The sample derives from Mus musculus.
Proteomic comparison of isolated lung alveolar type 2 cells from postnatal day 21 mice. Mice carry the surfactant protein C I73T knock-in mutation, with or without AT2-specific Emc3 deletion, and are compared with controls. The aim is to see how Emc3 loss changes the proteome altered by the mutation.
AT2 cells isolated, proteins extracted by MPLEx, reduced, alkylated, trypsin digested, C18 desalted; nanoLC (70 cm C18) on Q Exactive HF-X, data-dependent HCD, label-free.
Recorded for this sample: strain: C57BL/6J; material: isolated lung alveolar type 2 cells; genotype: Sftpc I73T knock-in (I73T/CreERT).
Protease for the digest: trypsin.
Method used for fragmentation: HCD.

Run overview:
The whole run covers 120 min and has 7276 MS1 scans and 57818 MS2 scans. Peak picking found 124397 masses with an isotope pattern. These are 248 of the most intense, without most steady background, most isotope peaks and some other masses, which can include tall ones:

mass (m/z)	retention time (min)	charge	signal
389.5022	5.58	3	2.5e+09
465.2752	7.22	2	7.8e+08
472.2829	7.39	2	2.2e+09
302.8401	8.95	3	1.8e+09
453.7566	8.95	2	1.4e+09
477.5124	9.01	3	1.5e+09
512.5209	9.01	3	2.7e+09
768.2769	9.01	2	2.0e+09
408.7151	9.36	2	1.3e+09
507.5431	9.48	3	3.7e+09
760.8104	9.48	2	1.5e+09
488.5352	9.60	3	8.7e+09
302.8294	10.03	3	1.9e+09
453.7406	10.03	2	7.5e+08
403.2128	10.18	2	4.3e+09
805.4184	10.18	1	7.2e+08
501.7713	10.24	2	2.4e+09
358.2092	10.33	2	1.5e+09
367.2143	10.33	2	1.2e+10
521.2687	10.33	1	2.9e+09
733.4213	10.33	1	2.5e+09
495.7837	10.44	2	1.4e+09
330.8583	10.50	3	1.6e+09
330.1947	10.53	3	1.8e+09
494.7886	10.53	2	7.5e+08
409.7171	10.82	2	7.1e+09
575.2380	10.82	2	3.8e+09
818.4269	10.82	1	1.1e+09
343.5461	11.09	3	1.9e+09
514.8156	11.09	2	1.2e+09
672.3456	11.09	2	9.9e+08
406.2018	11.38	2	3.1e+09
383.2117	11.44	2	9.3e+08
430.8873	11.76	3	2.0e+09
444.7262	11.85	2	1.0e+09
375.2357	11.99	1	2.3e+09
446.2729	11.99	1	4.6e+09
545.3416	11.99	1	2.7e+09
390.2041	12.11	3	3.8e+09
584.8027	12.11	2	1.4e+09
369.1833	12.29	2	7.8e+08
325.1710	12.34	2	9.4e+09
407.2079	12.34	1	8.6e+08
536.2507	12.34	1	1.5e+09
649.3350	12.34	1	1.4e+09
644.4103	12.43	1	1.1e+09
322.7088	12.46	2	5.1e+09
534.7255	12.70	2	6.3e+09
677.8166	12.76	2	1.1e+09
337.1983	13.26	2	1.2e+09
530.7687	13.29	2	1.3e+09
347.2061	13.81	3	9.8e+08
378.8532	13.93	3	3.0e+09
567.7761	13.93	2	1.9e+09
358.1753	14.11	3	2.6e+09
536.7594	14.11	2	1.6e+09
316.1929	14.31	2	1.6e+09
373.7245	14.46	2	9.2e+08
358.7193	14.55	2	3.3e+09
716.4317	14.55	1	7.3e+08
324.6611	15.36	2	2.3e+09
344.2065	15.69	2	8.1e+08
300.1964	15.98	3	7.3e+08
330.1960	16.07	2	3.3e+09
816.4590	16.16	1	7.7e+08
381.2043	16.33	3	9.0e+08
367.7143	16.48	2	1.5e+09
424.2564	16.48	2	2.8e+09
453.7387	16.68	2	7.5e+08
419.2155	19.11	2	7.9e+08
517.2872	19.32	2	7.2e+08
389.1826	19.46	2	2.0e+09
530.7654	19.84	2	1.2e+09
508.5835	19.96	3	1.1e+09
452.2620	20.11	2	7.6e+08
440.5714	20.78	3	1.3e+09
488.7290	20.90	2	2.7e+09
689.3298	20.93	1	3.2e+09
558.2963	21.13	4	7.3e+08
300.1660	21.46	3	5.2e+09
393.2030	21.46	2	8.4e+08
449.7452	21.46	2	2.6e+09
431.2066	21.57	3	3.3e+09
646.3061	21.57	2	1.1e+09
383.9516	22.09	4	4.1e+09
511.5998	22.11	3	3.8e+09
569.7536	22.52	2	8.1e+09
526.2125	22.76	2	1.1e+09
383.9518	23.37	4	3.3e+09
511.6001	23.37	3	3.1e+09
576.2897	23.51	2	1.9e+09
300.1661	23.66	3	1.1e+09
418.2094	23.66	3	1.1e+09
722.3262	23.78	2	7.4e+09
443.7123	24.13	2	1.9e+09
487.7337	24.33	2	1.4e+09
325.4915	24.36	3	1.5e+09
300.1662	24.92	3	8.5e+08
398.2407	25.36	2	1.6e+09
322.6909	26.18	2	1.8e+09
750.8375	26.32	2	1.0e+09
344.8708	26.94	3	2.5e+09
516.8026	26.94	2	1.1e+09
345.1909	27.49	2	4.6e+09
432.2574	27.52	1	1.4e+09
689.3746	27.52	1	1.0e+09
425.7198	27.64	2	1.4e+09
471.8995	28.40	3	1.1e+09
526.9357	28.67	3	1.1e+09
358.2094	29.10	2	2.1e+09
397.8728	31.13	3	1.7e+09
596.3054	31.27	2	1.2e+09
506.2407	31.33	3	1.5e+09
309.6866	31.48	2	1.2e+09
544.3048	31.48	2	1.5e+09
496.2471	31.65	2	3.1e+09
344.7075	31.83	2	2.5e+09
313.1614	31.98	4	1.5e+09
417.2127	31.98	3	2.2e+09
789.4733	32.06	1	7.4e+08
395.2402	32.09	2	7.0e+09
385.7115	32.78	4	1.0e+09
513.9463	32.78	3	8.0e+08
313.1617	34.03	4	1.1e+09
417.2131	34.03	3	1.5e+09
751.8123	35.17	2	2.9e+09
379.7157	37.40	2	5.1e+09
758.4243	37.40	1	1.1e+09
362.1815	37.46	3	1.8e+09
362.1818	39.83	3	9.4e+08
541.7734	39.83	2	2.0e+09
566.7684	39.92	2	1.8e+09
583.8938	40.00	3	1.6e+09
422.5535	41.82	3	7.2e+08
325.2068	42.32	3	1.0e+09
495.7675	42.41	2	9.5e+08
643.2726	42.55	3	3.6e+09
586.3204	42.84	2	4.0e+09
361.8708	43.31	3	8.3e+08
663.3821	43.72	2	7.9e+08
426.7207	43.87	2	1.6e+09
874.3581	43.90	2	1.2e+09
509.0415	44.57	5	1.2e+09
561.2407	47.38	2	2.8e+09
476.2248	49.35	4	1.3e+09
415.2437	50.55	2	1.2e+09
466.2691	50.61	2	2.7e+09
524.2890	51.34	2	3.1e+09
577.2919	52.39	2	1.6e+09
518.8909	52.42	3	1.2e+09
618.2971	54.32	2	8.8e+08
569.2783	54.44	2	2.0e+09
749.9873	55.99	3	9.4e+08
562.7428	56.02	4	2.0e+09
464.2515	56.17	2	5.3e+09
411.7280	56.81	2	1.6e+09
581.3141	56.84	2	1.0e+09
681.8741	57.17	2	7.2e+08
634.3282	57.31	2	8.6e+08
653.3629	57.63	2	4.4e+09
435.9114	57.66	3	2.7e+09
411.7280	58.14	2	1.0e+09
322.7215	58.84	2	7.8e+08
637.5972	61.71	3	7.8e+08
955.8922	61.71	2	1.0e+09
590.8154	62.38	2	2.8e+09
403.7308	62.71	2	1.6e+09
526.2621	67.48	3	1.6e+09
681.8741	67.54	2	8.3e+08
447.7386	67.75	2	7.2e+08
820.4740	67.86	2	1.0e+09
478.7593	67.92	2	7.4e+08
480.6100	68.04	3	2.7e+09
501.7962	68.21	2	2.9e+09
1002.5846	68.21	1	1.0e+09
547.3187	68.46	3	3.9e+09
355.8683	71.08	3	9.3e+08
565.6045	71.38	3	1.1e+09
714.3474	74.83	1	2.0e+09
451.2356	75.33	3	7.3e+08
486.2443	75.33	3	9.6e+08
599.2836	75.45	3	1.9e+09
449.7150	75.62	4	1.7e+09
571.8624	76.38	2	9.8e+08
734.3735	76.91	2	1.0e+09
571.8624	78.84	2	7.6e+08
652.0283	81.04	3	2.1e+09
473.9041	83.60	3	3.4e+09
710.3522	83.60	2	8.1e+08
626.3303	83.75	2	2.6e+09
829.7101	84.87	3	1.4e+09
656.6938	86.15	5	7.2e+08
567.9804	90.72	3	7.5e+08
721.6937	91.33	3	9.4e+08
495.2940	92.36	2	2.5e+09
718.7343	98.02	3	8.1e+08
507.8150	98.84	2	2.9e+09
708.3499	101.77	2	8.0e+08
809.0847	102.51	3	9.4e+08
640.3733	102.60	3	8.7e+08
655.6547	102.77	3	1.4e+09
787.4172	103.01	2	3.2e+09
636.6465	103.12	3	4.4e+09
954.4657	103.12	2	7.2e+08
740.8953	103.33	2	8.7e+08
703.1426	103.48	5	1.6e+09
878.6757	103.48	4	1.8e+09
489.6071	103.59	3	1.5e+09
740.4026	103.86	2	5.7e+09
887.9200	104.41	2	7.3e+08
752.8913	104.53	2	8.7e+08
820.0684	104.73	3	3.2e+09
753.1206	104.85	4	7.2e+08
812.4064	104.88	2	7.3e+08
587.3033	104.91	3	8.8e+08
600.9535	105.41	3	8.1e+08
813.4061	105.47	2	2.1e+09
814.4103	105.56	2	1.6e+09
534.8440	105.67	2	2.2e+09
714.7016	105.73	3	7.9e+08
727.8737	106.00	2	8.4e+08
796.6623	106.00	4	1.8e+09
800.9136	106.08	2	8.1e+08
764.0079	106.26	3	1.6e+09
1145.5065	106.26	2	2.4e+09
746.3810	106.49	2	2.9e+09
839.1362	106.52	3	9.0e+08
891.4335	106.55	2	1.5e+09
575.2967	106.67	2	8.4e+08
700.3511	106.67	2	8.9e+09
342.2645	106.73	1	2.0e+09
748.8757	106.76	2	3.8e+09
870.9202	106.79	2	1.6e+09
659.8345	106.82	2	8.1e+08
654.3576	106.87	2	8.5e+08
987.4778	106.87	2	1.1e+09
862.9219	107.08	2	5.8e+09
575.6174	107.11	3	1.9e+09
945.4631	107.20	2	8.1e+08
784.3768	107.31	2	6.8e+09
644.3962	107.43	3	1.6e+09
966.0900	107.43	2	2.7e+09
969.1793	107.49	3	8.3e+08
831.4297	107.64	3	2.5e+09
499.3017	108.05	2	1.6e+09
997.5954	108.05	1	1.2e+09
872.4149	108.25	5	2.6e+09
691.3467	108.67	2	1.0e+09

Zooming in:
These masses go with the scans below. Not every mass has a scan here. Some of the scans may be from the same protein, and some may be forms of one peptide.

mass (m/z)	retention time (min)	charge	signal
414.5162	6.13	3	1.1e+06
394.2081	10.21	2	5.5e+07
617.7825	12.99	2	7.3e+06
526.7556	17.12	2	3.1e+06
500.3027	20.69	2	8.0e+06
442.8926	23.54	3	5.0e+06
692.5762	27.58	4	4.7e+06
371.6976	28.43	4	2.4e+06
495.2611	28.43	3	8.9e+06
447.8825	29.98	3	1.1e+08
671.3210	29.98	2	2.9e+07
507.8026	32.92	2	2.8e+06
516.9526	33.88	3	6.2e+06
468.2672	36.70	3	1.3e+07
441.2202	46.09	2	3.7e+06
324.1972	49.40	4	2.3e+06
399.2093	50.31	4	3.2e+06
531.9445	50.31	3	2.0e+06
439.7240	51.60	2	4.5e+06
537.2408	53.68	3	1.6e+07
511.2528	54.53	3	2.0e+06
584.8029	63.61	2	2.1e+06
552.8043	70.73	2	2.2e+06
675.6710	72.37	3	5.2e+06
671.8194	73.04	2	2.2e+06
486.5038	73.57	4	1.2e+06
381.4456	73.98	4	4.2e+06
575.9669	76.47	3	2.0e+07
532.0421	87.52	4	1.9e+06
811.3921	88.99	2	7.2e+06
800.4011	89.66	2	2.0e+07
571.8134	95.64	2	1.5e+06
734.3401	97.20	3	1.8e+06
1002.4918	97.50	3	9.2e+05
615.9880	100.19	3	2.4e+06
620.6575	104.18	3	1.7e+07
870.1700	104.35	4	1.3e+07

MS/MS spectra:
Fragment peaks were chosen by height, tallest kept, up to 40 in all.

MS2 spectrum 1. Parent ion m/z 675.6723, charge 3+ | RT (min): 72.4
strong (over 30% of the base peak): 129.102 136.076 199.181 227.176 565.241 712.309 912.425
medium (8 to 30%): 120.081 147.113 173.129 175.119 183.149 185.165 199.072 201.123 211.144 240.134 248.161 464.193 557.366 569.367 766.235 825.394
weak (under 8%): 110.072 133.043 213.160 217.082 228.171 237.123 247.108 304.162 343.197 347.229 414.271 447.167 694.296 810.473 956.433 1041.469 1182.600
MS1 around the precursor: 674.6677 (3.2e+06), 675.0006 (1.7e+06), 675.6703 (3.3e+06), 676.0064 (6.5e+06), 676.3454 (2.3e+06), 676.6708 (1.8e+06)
Ions assigned: y1 (175.12); y2 (304.16); y3 (464.19); y4 (565.24); y5 (712.31); y6 (825.39); y7 (912.43); y8 (1041.47); b2 (227.18); b5 (569.37); b8 (810.47); y3-NH3 (447.17); y5-H2O (694.30); b12-H2O (1182.60); a2 (199.18); internal SI-CO (173.13); internal IV-CO (185.17); internal SE-H2O (199.07); internal SI (201.12); internal IV (213.16); internal SE (217.08); internal VK (228.17); internal VKD (343.20); immonium F (120.08); immonium C(cam) (133.04)
Best candidate: IIVKDPGSSSESIFTC[Carbamidomethyl]ER, 99%

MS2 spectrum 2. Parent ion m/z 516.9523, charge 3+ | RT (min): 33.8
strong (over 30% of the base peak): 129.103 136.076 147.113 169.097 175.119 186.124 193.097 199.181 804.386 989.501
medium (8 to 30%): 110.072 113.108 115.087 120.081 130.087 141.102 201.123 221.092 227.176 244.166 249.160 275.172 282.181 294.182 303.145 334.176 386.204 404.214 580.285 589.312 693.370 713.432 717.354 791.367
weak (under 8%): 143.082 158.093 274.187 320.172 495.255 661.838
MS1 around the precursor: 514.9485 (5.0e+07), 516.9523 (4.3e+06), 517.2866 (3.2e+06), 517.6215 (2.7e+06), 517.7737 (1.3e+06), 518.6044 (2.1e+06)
Ions assigned: y1 (147.11); y3 (275.17); y4 (404.21); y7 (717.35); y8 (804.39); y9 (989.50); y9++ (495.26); y12++ (661.84); b2 (227.18); y1-H2O (129.10); y1-NH3 (130.09); y2-NH3 (201.12); y4-H2O (386.20); a2 (199.18); internal GY-CO (193.10); internal GY (221.09); internal LGY (334.18); immonium Y (136.08)
Best candidate: ILGYIK[Carbamidomethyl]SGQQEGAK, 90%

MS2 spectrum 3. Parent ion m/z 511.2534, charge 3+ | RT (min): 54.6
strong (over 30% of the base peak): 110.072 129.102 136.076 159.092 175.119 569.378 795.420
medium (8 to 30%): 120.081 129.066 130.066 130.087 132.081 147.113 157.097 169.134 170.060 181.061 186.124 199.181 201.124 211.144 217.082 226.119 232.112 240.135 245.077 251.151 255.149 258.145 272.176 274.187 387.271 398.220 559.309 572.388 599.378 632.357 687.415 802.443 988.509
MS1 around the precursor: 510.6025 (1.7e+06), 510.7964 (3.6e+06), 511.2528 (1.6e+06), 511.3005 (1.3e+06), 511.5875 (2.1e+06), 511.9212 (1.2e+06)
Ions assigned: y1 (175.12); y2 (274.19); y3 (387.27); y5 (572.39); y6 (687.42); y7 (802.44); y9 (988.51); a2 (272.18); immonium W (159.09)
Best candidate: WLDEGEDDGKIVR, 99%

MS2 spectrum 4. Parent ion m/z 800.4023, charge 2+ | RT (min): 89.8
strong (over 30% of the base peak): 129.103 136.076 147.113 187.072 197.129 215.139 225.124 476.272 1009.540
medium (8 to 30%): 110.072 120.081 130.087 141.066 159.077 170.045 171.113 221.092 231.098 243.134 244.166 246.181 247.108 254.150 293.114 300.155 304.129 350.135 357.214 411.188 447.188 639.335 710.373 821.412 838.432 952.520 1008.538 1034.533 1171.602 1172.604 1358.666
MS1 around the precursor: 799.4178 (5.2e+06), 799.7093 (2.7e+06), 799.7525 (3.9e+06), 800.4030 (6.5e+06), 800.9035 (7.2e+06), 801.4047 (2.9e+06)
Ions assigned: y1 (147.11); y2 (246.18); y4 (476.27); y5 (639.34); y6 (710.37); y7 (838.43); y9 (1008.54); y10 (1171.60); b2 (243.13); b3 (300.16); y1-H2O (129.10); y1-NH3 (130.09); y3-H2O (357.21); y7-NH3 (821.41); b2-H2O (225.12); b4-H2O (411.19); a2 (215.14); internal GE-CO (159.08); internal LG (171.11); internal GE (187.07); internal YG (221.09); internal TE (231.10); internal EY (293.11); internal GEY (350.14); immonium Y (136.08)
Best candidate: ELGEYGLQAYTEVK, 99%

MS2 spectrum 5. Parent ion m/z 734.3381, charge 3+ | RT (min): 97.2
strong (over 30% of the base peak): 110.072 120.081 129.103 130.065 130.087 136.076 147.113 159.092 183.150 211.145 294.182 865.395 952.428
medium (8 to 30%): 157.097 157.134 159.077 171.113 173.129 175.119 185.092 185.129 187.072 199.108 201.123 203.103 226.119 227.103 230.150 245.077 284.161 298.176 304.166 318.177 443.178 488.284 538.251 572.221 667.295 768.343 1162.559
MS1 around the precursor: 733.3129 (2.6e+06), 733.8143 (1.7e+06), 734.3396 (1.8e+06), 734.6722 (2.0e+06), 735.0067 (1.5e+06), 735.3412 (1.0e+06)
Ions assigned: y1 (147.11); y2 (294.18); y4 (538.25); y5 (667.30); y6 (768.34); y7 (865.40); y8 (952.43); y10 (1162.56); b2 (230.15); y1-H2O (129.10); y1-NH3 (130.09); internal PLS (298.18); internal PTED (443.18); internal PTEDE (572.22); immonium F (120.08); immonium Y (136.08); immonium W (159.09)
Best candidate: TKDYDWTEPLSPTEDEFK, 99%

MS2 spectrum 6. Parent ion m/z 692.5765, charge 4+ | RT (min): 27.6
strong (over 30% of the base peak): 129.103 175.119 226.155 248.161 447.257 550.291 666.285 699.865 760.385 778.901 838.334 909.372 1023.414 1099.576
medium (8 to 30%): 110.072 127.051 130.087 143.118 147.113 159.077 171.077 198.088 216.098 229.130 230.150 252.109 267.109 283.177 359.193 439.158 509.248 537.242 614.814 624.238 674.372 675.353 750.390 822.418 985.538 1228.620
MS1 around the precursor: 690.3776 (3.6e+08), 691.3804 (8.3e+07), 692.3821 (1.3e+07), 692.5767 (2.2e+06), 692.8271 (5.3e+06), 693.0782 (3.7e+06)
Ions assigned: y1 (147.11); y2 (248.16); y4 (447.26); y7 (760.39); y9 (985.54); y11 (1099.58); y11++ (550.29); y12 (1228.62); y12++ (614.81); y14++ (699.87); y15++ (750.39); y16++ (778.90); y17++ (822.42); b5 (537.24); b6 (666.29); b8 (838.33); b9 (909.37); b10 (1023.41); y1-H2O (129.10); y1-NH3 (130.09); y2-H2O (230.15); y3-NH3 (359.19); a5 (509.25); internal GT (159.08); internal NT-H2O (198.09); internal NT (216.10); internal PK (226.16); internal NH (252.11); internal HE (267.11); internal GPK (283.18); internal HEGD (439.16); immonium H (110.07)
Best candidate: GDLNHEGDANTSGTGLEGGPKPTDAQTK, 99%

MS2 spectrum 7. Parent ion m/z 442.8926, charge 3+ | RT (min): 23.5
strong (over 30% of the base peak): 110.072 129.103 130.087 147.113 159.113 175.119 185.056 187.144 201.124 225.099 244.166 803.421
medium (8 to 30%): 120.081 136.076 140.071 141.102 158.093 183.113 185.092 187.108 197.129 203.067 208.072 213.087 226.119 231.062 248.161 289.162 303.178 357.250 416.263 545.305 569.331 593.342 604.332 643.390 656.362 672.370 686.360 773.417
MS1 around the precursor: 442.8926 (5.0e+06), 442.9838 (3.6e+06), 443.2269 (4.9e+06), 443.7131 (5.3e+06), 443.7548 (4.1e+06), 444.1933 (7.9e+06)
Ions assigned: y1 (175.12); y3 (303.18); y4 (416.26); y7 (643.39); y8 (803.42); b2 (187.11); y1-NH3 (158.09); a2 (159.11); immonium H (110.07)
Best candidate: SVEAHC[Carbamidomethyl]GAVLAGR, 99%

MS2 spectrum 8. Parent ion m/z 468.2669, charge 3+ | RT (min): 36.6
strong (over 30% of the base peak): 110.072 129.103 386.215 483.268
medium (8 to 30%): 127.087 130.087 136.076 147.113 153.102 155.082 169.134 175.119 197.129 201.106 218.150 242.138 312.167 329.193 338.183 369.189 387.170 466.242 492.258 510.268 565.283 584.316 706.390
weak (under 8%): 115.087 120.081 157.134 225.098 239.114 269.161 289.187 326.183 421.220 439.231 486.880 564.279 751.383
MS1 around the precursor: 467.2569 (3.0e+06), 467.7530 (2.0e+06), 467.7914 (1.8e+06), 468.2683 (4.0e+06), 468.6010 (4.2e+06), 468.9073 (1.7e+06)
Ions assigned: y1 (175.12); y3 (329.19); y4 (386.22); y5 (483.27); y5++ (242.14); y6 (584.32); b3 (338.18); b4 (439.23); b5 (510.27); b7 (706.39); y3-NH3 (312.17); y4-NH3 (369.19); y5-NH3 (466.24); b4-H2O (421.22); b5-H2O (492.26); internal PG-CO (127.09); internal PG (155.08); internal PV-CO (169.13); internal PV (197.13); internal SH (225.10); internal HT (239.11); immonium H (110.07)
Best candidate: LSHTAPVLTPGPGR, 99%

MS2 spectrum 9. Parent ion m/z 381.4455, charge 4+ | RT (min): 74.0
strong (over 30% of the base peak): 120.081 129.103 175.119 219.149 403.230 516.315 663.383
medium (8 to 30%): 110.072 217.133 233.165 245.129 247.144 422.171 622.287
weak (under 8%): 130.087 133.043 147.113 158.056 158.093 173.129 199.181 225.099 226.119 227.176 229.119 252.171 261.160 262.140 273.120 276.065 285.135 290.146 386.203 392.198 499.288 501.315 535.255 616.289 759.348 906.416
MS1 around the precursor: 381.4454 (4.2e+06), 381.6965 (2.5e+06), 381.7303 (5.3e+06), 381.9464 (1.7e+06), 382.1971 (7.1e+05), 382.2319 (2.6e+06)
Ions assigned: y1 (147.11); y2 (262.14); y3 (422.17); y4 (535.26); y5 (622.29); y6 (759.35); y7 (906.42); y1-H2O (129.10); y1-NH3 (130.09); internal PFF (392.20); internal PFFHS (616.29); immonium H (110.07); immonium F (120.08); immonium C(cam) (133.04)
Best candidate: MIKPFFHSLC[Carbamidomethyl]DK, 99%

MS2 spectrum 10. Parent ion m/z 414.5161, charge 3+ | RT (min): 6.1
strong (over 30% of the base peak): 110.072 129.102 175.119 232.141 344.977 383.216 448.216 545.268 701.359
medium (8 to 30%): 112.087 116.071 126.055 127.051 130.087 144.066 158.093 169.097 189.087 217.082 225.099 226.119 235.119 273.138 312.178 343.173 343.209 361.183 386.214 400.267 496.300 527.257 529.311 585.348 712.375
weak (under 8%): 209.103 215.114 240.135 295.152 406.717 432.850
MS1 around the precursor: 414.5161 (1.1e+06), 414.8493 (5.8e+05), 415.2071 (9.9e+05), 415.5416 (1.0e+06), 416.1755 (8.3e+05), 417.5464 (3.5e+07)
Ions assigned: y1 (175.12); y2 (232.14); y3 (361.18); y4 (448.22); y5 (545.27); y5++ (273.14); b2 (169.10); y1-NH3 (158.09); y2-NH3 (215.11); y3-H2O (343.17); y5-H2O (527.26); internal SE-CO (189.09); internal SE (217.08); internal HS (225.10); internal PH (235.12); immonium H (110.07); immonium R-NH3 (112.09)
Best candidate: APHSC[Carbamidomethyl]GSPSEGR, 99%

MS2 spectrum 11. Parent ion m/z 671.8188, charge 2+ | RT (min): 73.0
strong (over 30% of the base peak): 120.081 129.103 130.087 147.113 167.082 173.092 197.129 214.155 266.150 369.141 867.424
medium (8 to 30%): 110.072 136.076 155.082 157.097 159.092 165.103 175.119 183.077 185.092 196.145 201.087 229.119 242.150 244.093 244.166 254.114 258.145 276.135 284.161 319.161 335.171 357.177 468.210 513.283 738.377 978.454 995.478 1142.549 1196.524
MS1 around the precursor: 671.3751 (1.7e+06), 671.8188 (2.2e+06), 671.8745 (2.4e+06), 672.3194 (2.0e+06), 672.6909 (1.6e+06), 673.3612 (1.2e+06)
Ions assigned: y1 (147.11); y3 (319.16); y9 (867.42); y10 (995.48); y11 (1142.55); b2 (201.09); b12 (1196.52); y1-H2O (129.10); y1-NH3 (130.09); y10-NH3 (978.45); b2-H2O (183.08); a2 (173.09); internal AGD (244.09); immonium F (120.08)
Best candidate: EAFQEALAAAGDK + a sodium ion in place of a proton (+21.982 Da) (site open), 40%; else something else, 60%

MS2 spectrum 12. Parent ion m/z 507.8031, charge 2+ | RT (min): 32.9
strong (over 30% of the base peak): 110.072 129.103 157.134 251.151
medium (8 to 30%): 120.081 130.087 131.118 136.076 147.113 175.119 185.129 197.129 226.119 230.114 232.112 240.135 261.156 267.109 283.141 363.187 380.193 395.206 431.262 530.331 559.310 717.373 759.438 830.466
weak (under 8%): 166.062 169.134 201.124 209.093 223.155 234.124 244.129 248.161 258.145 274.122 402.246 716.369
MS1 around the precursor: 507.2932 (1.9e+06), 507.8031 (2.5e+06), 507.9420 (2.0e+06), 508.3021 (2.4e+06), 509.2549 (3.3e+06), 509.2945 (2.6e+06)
Ions assigned: y1 (147.11); y2 (261.16); y4 (431.26); y5 (530.33); y7 (759.44); y8 (830.47); b2 (185.13); y1-H2O (129.10); y1-NH3 (130.09); y2-NH3 (244.13); a2 (157.13)
Best candidate: AIATQVGINK, 99%

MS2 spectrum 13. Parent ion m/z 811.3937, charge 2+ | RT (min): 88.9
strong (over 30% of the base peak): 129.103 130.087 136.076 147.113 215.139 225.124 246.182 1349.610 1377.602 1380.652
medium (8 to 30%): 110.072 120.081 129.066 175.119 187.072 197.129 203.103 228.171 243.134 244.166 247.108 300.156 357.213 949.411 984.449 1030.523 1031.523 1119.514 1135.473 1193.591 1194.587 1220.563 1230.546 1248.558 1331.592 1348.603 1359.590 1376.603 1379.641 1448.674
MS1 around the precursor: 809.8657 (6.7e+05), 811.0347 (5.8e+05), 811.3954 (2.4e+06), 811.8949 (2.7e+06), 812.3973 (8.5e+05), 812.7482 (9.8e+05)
Ions assigned: no assignments
Best candidate: unassigned

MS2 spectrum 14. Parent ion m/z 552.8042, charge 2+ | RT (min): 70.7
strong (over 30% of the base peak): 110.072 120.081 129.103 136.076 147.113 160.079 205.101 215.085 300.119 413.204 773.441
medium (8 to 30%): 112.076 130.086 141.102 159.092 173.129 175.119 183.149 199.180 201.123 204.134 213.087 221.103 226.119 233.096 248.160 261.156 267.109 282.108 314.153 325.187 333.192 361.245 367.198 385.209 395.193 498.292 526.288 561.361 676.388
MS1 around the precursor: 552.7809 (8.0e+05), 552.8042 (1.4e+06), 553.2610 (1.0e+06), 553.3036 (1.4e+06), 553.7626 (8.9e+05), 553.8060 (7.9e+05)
Ions assigned: y1 (147.11); y2 (248.16); y3 (361.25); y5 (561.36); y6 (676.39); y7 (773.44); b2 (233.10); y1-H2O (129.10); y1-NH3 (130.09); b2-H2O (215.09); b3-H2O (314.15); a2 (205.10); internal PDS-H2O (282.11); internal PDS (300.12); internal TVPD (413.20); internal PDSII (526.29)
Best candidate: MTVPDSIITK, 99%

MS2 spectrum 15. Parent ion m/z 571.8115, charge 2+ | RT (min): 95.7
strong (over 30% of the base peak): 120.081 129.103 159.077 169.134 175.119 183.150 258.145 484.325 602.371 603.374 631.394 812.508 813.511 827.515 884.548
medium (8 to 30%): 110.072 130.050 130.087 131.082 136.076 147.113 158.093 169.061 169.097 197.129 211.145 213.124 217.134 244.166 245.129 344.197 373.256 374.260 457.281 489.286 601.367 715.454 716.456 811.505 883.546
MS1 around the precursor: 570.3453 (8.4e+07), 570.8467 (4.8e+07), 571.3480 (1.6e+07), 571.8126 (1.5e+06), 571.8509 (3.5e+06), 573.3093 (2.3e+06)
Ions assigned: y1 (175.12); y4 (484.33); y5 (631.39); y7 (827.52); y1-NH3 (158.09); b2-H2O (169.06); a2 (159.08); internal PVF (344.20); internal VFPL (457.28); immonium F (120.08)
Best candidate: EGEPVFPLVR, 90%
Further peaks fit a co-eluting peptide: TGVAPIIDVVR/2 at m/z 570.35, with b3 (258.15); y3 (373.26); y5 (601.37); y7 (811.51)

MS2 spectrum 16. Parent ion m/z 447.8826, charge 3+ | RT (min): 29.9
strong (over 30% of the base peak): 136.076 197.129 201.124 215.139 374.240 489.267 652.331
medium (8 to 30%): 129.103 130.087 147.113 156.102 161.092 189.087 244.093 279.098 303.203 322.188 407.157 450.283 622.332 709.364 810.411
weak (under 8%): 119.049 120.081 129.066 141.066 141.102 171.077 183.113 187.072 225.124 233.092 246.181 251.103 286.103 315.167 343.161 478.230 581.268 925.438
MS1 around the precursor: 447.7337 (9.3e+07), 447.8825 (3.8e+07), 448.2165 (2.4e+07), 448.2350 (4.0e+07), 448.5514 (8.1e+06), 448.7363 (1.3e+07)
Ions assigned: y1 (147.11); y3 (450.28); y5 (622.33); y6 (709.36); y7 (810.41); y8 (925.44); y1-H2O (129.10); y1-NH3 (130.09); a2 (201.12); internal SGDF (407.16); immonium F (120.08)
Best candidate: DITSDTSGDFRK, 99%

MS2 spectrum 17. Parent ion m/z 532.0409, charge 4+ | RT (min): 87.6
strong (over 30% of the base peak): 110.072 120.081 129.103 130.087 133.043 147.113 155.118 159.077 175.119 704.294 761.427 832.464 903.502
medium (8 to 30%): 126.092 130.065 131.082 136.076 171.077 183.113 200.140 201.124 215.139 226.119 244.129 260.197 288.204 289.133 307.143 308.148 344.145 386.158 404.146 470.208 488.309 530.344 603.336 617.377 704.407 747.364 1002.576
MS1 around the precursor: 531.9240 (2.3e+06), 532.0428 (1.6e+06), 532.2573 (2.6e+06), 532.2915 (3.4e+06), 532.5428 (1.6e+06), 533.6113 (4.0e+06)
Ions assigned: y1 (175.12); y4 (530.34); y5 (617.38); y6 (704.41); y7 (761.43); y8 (832.46); y9 (903.50); y10 (1002.58); b2 (159.08); y3-NH3++ (200.14); a2 (131.08); immonium H (110.07)
Best candidate: TGSTEVGHLIQVAAGSSNLKR, 90%

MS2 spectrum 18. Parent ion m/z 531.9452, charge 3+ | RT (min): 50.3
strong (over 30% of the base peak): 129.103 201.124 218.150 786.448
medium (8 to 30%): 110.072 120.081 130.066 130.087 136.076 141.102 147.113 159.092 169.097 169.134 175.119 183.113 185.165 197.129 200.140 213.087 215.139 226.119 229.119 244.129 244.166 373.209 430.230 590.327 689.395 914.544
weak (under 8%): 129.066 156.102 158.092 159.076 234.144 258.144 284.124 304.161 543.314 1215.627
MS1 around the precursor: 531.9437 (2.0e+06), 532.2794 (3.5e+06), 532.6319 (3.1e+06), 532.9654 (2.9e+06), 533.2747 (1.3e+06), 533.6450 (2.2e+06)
Ions assigned: y1 (147.11); y2 (218.15); y4 (430.23); y5 (543.31); b2 (229.12); y1-H2O (129.10); y1-NH3 (130.09); y2-H2O (200.14); a2 (201.12); internal PDA (284.12); immonium H (110.07)
Best candidate: DLEIAKEHDLPDAK, 90%
Further peaks fit a co-eluting peptide: APVIDADKPVSSQLR/3 at m/z 532.63, with b2 (169.10); y1 (175.12); y5 (590.33); y6 (689.40); y7 (786.45); y8 (914.54); y11 (1215.63)

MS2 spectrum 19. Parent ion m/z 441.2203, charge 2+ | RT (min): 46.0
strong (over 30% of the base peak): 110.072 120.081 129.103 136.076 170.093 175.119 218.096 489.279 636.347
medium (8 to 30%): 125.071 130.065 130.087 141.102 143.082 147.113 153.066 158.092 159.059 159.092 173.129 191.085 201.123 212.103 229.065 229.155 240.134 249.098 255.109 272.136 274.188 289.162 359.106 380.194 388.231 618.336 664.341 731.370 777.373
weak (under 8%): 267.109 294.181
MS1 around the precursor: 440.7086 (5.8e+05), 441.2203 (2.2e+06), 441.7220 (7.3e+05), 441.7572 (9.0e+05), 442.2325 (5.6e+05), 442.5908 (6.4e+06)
Ions assigned: y1 (175.12); y2 (289.16); y3 (388.23); y4 (489.28); y5 (636.35); y1-NH3 (158.09); y2-NH3 (272.14); y5-H2O (618.34); b2-NH3 (229.07); a2 (218.10); internal TV-CO (173.13); internal TV (201.12); immonium F (120.08)
Best candidate: NMFTVNR, 99%

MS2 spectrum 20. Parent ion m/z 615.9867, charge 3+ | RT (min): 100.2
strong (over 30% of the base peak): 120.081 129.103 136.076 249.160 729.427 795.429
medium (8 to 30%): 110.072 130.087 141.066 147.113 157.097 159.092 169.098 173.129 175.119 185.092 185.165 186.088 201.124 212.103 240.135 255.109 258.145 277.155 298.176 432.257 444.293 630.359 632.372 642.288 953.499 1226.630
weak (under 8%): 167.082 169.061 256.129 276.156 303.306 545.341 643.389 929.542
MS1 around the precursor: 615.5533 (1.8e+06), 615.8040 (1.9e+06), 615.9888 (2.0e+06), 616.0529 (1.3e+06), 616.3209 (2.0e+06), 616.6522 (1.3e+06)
Ions assigned: y1 (175.12); y4 (432.26); y5 (545.34); y6 (632.37); y7 (729.43); y9 (929.54); internal GPG (212.10); internal LGS-H2O (240.14); internal TPG (256.13); internal LGS (258.15); internal TVP (298.18); immonium Y (136.08)
Best candidate: QETPGPGSYTVPSLLGSR, 90%

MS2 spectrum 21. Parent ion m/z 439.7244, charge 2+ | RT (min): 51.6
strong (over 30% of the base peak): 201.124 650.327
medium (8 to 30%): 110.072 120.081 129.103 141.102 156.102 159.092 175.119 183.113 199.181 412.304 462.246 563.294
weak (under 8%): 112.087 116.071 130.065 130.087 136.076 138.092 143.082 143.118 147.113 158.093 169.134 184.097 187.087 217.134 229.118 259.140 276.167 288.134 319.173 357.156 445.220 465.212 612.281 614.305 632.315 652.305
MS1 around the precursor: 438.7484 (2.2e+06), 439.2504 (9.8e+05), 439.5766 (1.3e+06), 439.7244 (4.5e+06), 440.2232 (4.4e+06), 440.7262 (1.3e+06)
Ions assigned: y1 (175.12); y2 (276.17); y3 (462.25); y4 (563.29); y5 (650.33); b2 (229.12); y1-NH3 (158.09); y2-NH3 (259.14); y3-NH3 (445.22); y5-H2O (632.32); a2 (201.12); internal TW (288.13); immonium R-NH3 (112.09); immonium W (159.09)
Best candidate: DLSTWTR, 95%

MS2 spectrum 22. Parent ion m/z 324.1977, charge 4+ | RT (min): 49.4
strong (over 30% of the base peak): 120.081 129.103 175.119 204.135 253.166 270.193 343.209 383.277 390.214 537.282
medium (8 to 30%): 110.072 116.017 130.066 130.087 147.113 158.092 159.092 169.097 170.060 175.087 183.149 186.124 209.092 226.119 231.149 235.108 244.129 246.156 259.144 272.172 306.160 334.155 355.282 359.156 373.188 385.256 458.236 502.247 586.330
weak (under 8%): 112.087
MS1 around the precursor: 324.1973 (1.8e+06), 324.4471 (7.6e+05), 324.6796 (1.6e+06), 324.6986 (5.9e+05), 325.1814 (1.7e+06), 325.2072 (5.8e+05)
Ions assigned: y1 (175.12); y2 (246.16); y3 (343.21); y4 (458.24); y5 (586.33); b2 (270.19); b3 (383.28); y1-NH3 (158.09); b2-NH3 (253.17); a3 (355.28); internal PA (169.10); internal DK (244.13); internal DKD (359.16); immonium R-NH3 (112.09)
Best candidate: LRLPLDKDPAR, 99%

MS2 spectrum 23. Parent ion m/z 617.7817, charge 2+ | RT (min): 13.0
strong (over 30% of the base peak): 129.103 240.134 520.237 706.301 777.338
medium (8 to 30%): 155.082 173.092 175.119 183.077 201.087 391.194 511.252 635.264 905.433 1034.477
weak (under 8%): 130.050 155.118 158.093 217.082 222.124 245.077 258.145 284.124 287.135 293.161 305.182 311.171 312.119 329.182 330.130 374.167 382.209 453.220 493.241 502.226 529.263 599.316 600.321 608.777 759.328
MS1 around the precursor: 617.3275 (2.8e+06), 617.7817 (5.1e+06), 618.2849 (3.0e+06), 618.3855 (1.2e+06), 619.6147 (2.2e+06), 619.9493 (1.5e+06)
Ions assigned: y1 (175.12); y3 (391.19); y4 (520.24); y5 (635.26); y6 (706.30); y7 (777.34); y8 (905.43); y8++ (453.22); y9 (1034.48); b2 (201.09); b3 (330.13); b5 (529.26); y1-NH3 (158.09); y2-NH3 (287.14); y3-NH3 (374.17); y4-H2O (502.23); y7-H2O (759.33); b2-H2O (183.08); b3-H2O (312.12); b5-H2O (511.25); a2 (173.09); parent-H2O++ (608.78); internal ES (217.08); internal EK-H2O (240.13); internal DE (245.08); internal EK (258.15); internal AEK-H2O (311.17); internal AEK (329.18)
Best candidate: EAEKAADESER, 99%

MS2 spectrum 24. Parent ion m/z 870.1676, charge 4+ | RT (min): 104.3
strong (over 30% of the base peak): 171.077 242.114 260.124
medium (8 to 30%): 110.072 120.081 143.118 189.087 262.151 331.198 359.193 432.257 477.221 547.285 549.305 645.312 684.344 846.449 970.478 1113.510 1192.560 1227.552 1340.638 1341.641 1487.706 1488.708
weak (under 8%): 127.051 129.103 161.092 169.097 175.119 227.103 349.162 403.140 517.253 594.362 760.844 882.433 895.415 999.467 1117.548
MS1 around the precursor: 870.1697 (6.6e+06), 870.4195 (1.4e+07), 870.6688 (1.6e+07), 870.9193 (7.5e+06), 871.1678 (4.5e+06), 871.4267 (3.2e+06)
Ions assigned: y1 (175.12); y2 (262.15); y4 (432.26); y5 (547.29); y6 (684.34); y8 (999.47); y9 (1113.51); y10 (1227.55); y11 (1340.64); y12 (1487.71); b2 (189.09); b3 (260.12); b4 (359.19); b2-H2O (171.08); b3-H2O (242.11); b20-NH3++ (1117.55); a2 (161.09); a4 (331.20); internal PA (169.10); internal PE (227.10); internal PNH (349.16); internal C[Carbamidomethyl]NQ (403.14); internal PNHQ (477.22); internal PAPNH (517.25); internal PAPNHQ (645.31); immonium H (110.07); immonium F (120.08); y11 M+1 (1341.64); y12 M+1 (1488.71)
Best candidate: TSAVPAPNHQPEVFC[Carbamidomethyl]NQIFINNEWHDAVSR, 90%

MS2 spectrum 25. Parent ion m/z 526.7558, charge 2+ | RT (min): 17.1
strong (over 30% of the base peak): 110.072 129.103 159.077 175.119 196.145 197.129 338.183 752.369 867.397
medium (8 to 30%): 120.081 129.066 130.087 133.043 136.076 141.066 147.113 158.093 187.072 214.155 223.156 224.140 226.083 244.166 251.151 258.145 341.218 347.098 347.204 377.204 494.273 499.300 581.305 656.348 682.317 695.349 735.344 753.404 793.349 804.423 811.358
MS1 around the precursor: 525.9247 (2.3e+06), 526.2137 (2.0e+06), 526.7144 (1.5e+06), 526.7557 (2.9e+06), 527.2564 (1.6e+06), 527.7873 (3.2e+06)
Ions assigned: y1 (175.12); y2 (338.18); y5 (682.32); y6 (811.36); y1-NH3 (158.09); y6-H2O (793.35); b2-H2O (224.14); a2 (214.16); immonium Y (136.08)
Best candidate: QLEQTDYR, 99%

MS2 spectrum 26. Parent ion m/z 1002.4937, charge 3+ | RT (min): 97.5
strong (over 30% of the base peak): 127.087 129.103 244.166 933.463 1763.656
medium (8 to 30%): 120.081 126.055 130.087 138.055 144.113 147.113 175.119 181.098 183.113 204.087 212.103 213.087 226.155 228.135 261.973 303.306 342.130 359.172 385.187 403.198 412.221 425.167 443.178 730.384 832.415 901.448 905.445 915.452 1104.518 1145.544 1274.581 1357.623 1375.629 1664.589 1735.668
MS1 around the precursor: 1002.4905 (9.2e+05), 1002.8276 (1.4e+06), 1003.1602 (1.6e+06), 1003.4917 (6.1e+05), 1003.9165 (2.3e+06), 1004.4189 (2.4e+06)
Ions assigned: no assignments
Best candidate: unassigned

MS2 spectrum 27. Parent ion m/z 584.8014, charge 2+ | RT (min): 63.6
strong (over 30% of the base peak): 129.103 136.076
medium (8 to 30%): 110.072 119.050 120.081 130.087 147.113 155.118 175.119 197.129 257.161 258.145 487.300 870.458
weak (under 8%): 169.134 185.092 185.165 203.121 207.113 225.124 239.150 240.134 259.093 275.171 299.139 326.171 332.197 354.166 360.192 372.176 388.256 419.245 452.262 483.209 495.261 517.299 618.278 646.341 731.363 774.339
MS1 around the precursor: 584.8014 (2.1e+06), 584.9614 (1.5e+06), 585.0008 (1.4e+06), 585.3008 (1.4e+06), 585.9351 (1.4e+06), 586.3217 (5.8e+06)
Ions assigned: y1 (147.11); y2 (275.17); y3 (388.26); y4 (517.30); y5 (646.34); y1-H2O (129.10); y1-NH3 (130.09); y2-H2O (257.16); y2-NH3 (258.15); a2 (299.14); internal T[Dehydrated]L-CO (169.13); internal T[Dehydrated]L (197.13); internal EE (259.09); internal T[Dehydrated]LE (326.17); internal LEE-H2O (354.17); internal YT[Dehydrated]L (360.19); internal LEE (372.18); immonium Y (136.08)
Best candidate: YYT[Dehydrated]LEEIQK, 80%; else something else, 20%

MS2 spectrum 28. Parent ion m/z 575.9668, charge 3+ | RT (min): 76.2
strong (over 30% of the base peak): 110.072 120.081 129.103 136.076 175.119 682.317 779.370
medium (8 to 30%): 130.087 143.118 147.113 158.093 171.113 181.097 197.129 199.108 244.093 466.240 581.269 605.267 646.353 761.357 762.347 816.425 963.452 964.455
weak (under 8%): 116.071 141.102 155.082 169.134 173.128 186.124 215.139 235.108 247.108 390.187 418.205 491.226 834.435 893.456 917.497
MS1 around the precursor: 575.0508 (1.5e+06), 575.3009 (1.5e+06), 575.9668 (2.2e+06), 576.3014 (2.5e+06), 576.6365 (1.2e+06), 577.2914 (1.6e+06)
Ions assigned: y1 (175.12); y3 (418.21); y4 (581.27); y5 (682.32); y6 (779.37); y6++ (390.19); b2 (244.09); b7 (834.44); y1-NH3 (158.09); y6-H2O (761.36); y6-NH3 (762.35); b7-H2O (816.43); internal PT-CO (171.11); internal PT-H2O (181.10); internal PT (199.11); immonium Y (136.08)
Best candidate: QDKYSVLLPTYNER, 99%

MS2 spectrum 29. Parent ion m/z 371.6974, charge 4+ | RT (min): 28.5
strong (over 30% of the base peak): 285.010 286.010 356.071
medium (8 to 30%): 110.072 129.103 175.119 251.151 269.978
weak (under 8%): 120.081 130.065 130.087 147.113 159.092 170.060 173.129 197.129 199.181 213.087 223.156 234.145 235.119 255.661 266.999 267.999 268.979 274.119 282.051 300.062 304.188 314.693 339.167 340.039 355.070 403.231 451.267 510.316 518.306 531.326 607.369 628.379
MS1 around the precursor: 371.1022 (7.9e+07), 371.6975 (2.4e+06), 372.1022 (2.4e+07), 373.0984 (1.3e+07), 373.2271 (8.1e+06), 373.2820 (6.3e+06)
Ions assigned: y1 (175.12); y4 (510.32); y4++ (255.66); y5 (607.37); y5++ (304.19); b2 (251.15); a2 (223.16); immonium H (110.07)
Best candidate: HLPSTEPDPHVVR, 90%

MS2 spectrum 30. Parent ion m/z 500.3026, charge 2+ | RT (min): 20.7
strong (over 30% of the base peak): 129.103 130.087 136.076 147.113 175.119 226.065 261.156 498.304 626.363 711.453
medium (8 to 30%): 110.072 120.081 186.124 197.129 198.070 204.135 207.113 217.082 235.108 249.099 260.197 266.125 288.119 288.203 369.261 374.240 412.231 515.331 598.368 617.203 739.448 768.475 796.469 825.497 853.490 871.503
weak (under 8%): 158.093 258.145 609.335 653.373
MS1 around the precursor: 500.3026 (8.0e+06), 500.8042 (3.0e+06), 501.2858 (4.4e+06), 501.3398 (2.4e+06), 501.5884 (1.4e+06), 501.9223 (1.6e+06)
Ions assigned: y1 (147.11); y2 (204.14); y3 (261.16); y4 (374.24); b3 (369.26); b4 (498.30); b5 (626.36); b6 (739.45); b7 (796.47); b8 (853.49); y1-H2O (129.10); y1-NH3 (130.09); y2-H2O (186.12); b5-NH3 (609.34); a5 (598.37); a6 (711.45); a7 (768.48); a8 (825.50)
Best candidate: RVIEQLGGK, 99%

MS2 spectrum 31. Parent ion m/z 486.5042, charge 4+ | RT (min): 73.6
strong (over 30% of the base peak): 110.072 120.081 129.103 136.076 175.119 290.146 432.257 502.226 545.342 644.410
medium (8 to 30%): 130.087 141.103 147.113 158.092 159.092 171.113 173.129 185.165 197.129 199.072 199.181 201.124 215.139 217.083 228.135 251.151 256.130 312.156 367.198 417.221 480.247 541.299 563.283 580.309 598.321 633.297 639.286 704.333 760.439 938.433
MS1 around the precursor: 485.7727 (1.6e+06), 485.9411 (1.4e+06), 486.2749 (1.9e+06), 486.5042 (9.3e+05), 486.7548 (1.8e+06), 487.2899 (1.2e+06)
Ions assigned: y1 (175.12); y2 (290.15); y4 (502.23); y5 (639.29); y8 (938.43); y1-NH3 (158.09); b5-H2O (598.32); internal SKTY (480.25); immonium H (110.07); immonium Y (136.08)
Best candidate: [Carbamidomethyl]-ELSKTYIIGELHPDDR, 20%; else ELSK[Carbamidomethyl]TYIIGELHPDDR, 15%; else something else, 65%

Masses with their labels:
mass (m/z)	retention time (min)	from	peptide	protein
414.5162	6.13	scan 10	APHSC[Carbamidomethyl]GSPSEGR	Tns2
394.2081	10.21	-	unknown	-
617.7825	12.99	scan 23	EAEKAADESER	Tpm1 (or a close relative)
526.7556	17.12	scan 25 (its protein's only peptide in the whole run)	QLEQTDYR	Myd88 (rests on one peptide)
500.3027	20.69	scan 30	RVIEQLGGK	Atp6v1h
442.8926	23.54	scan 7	SVEAHC[Carbamidomethyl]GAVLAGR	Ift80
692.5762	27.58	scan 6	GDLNHEGDANTSGTGLEGGPKPTDAQTK	Aspscr1
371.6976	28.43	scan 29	HLPSTEPDPHVVR	Hnrnpul1
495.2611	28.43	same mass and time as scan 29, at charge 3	HLPSTEPDPHVVR	Hnrnpul1
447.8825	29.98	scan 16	DITSDTSGDFRK	Anxa1
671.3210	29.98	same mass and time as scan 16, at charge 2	DITSDTSGDFRK	Anxa1
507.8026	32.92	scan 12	AIATQVGINK	Atp7b
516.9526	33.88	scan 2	ILGYIK[Carbamidomethyl]SGQQEGAK	Aldh2
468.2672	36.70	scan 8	LSHTAPVLTPGPGR	Cimap1b
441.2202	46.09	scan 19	NMFTVNR	Cdh1
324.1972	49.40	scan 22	LRLPLDKDPAR	Plec
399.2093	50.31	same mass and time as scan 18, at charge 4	DLEIAKEHDLPDAK	Odad4
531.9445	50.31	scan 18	DLEIAKEHDLPDAK	Odad4
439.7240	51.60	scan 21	DLSTWTR	Sntb2
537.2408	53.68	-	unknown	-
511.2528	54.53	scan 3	WLDEGEDDGKIVR	Rp1
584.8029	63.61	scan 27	YYT[Dehydrated]LEEIQK (uncertain)	Cyb5a, if the peptide is right
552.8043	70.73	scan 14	MTVPDSIITK	Ak8
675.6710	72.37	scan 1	IIVKDPGSSSESIFTC[Carbamidomethyl]ER	Rp1
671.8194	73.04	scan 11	EAFQEALAAAGDK with a sodium ion in place of a proton (+21.982 Da); the site is not settled (only a guess)	Txn, if the peptide is right
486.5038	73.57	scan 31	[Carbamidomethyl]-ELSKTYIIGELHPDDR (only a guess)	Cyb5a, if the peptide is right
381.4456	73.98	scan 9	MIKPFFHSLC[Carbamidomethyl]DK	Txn
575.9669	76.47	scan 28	QDKYSVLLPTYNER	Dpm1
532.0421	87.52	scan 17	TGSTEVGHLIQVAAGSSNLKR	Aldh2
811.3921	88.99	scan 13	unknown	-
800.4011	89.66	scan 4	ELGEYGLQAYTEVK	Aldh2
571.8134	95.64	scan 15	EGEPVFPLVR	Rp1
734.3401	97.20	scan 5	TKDYDWTEPLSPTEDEFK	Dpp9
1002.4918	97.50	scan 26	unknown	-
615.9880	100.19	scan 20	QETPGPGSYTVPSLLGSR	Cimap1b
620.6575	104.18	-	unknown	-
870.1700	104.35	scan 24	TSAVPAPNHQPEVFC[Carbamidomethyl]NQIFINNEWHDAVSR	Aldh2

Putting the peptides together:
- Scans 1, 3 and 15: 3 peptides of Oxygen-regulated protein 1 (Rp1, A0A140LHJ6). These scans cover residues 507-519, 975-984 and 1067-1084 of its 1371 residues.
- Scans 2, 4, 17 and 24: 4 peptides of Aldehyde dehydrogenase, mitochondrial (Aldh2, P47738). These scans cover residues 24-53, 263-283, 372-385 and 495-508 of its 519 residues.
- Scans 8 and 20: 2 peptides of Ciliary microtubule associated protein 1B (Cimap1b, Q5M8M2). These scans cover residues 93-106 and 136-153 of its 238 residues.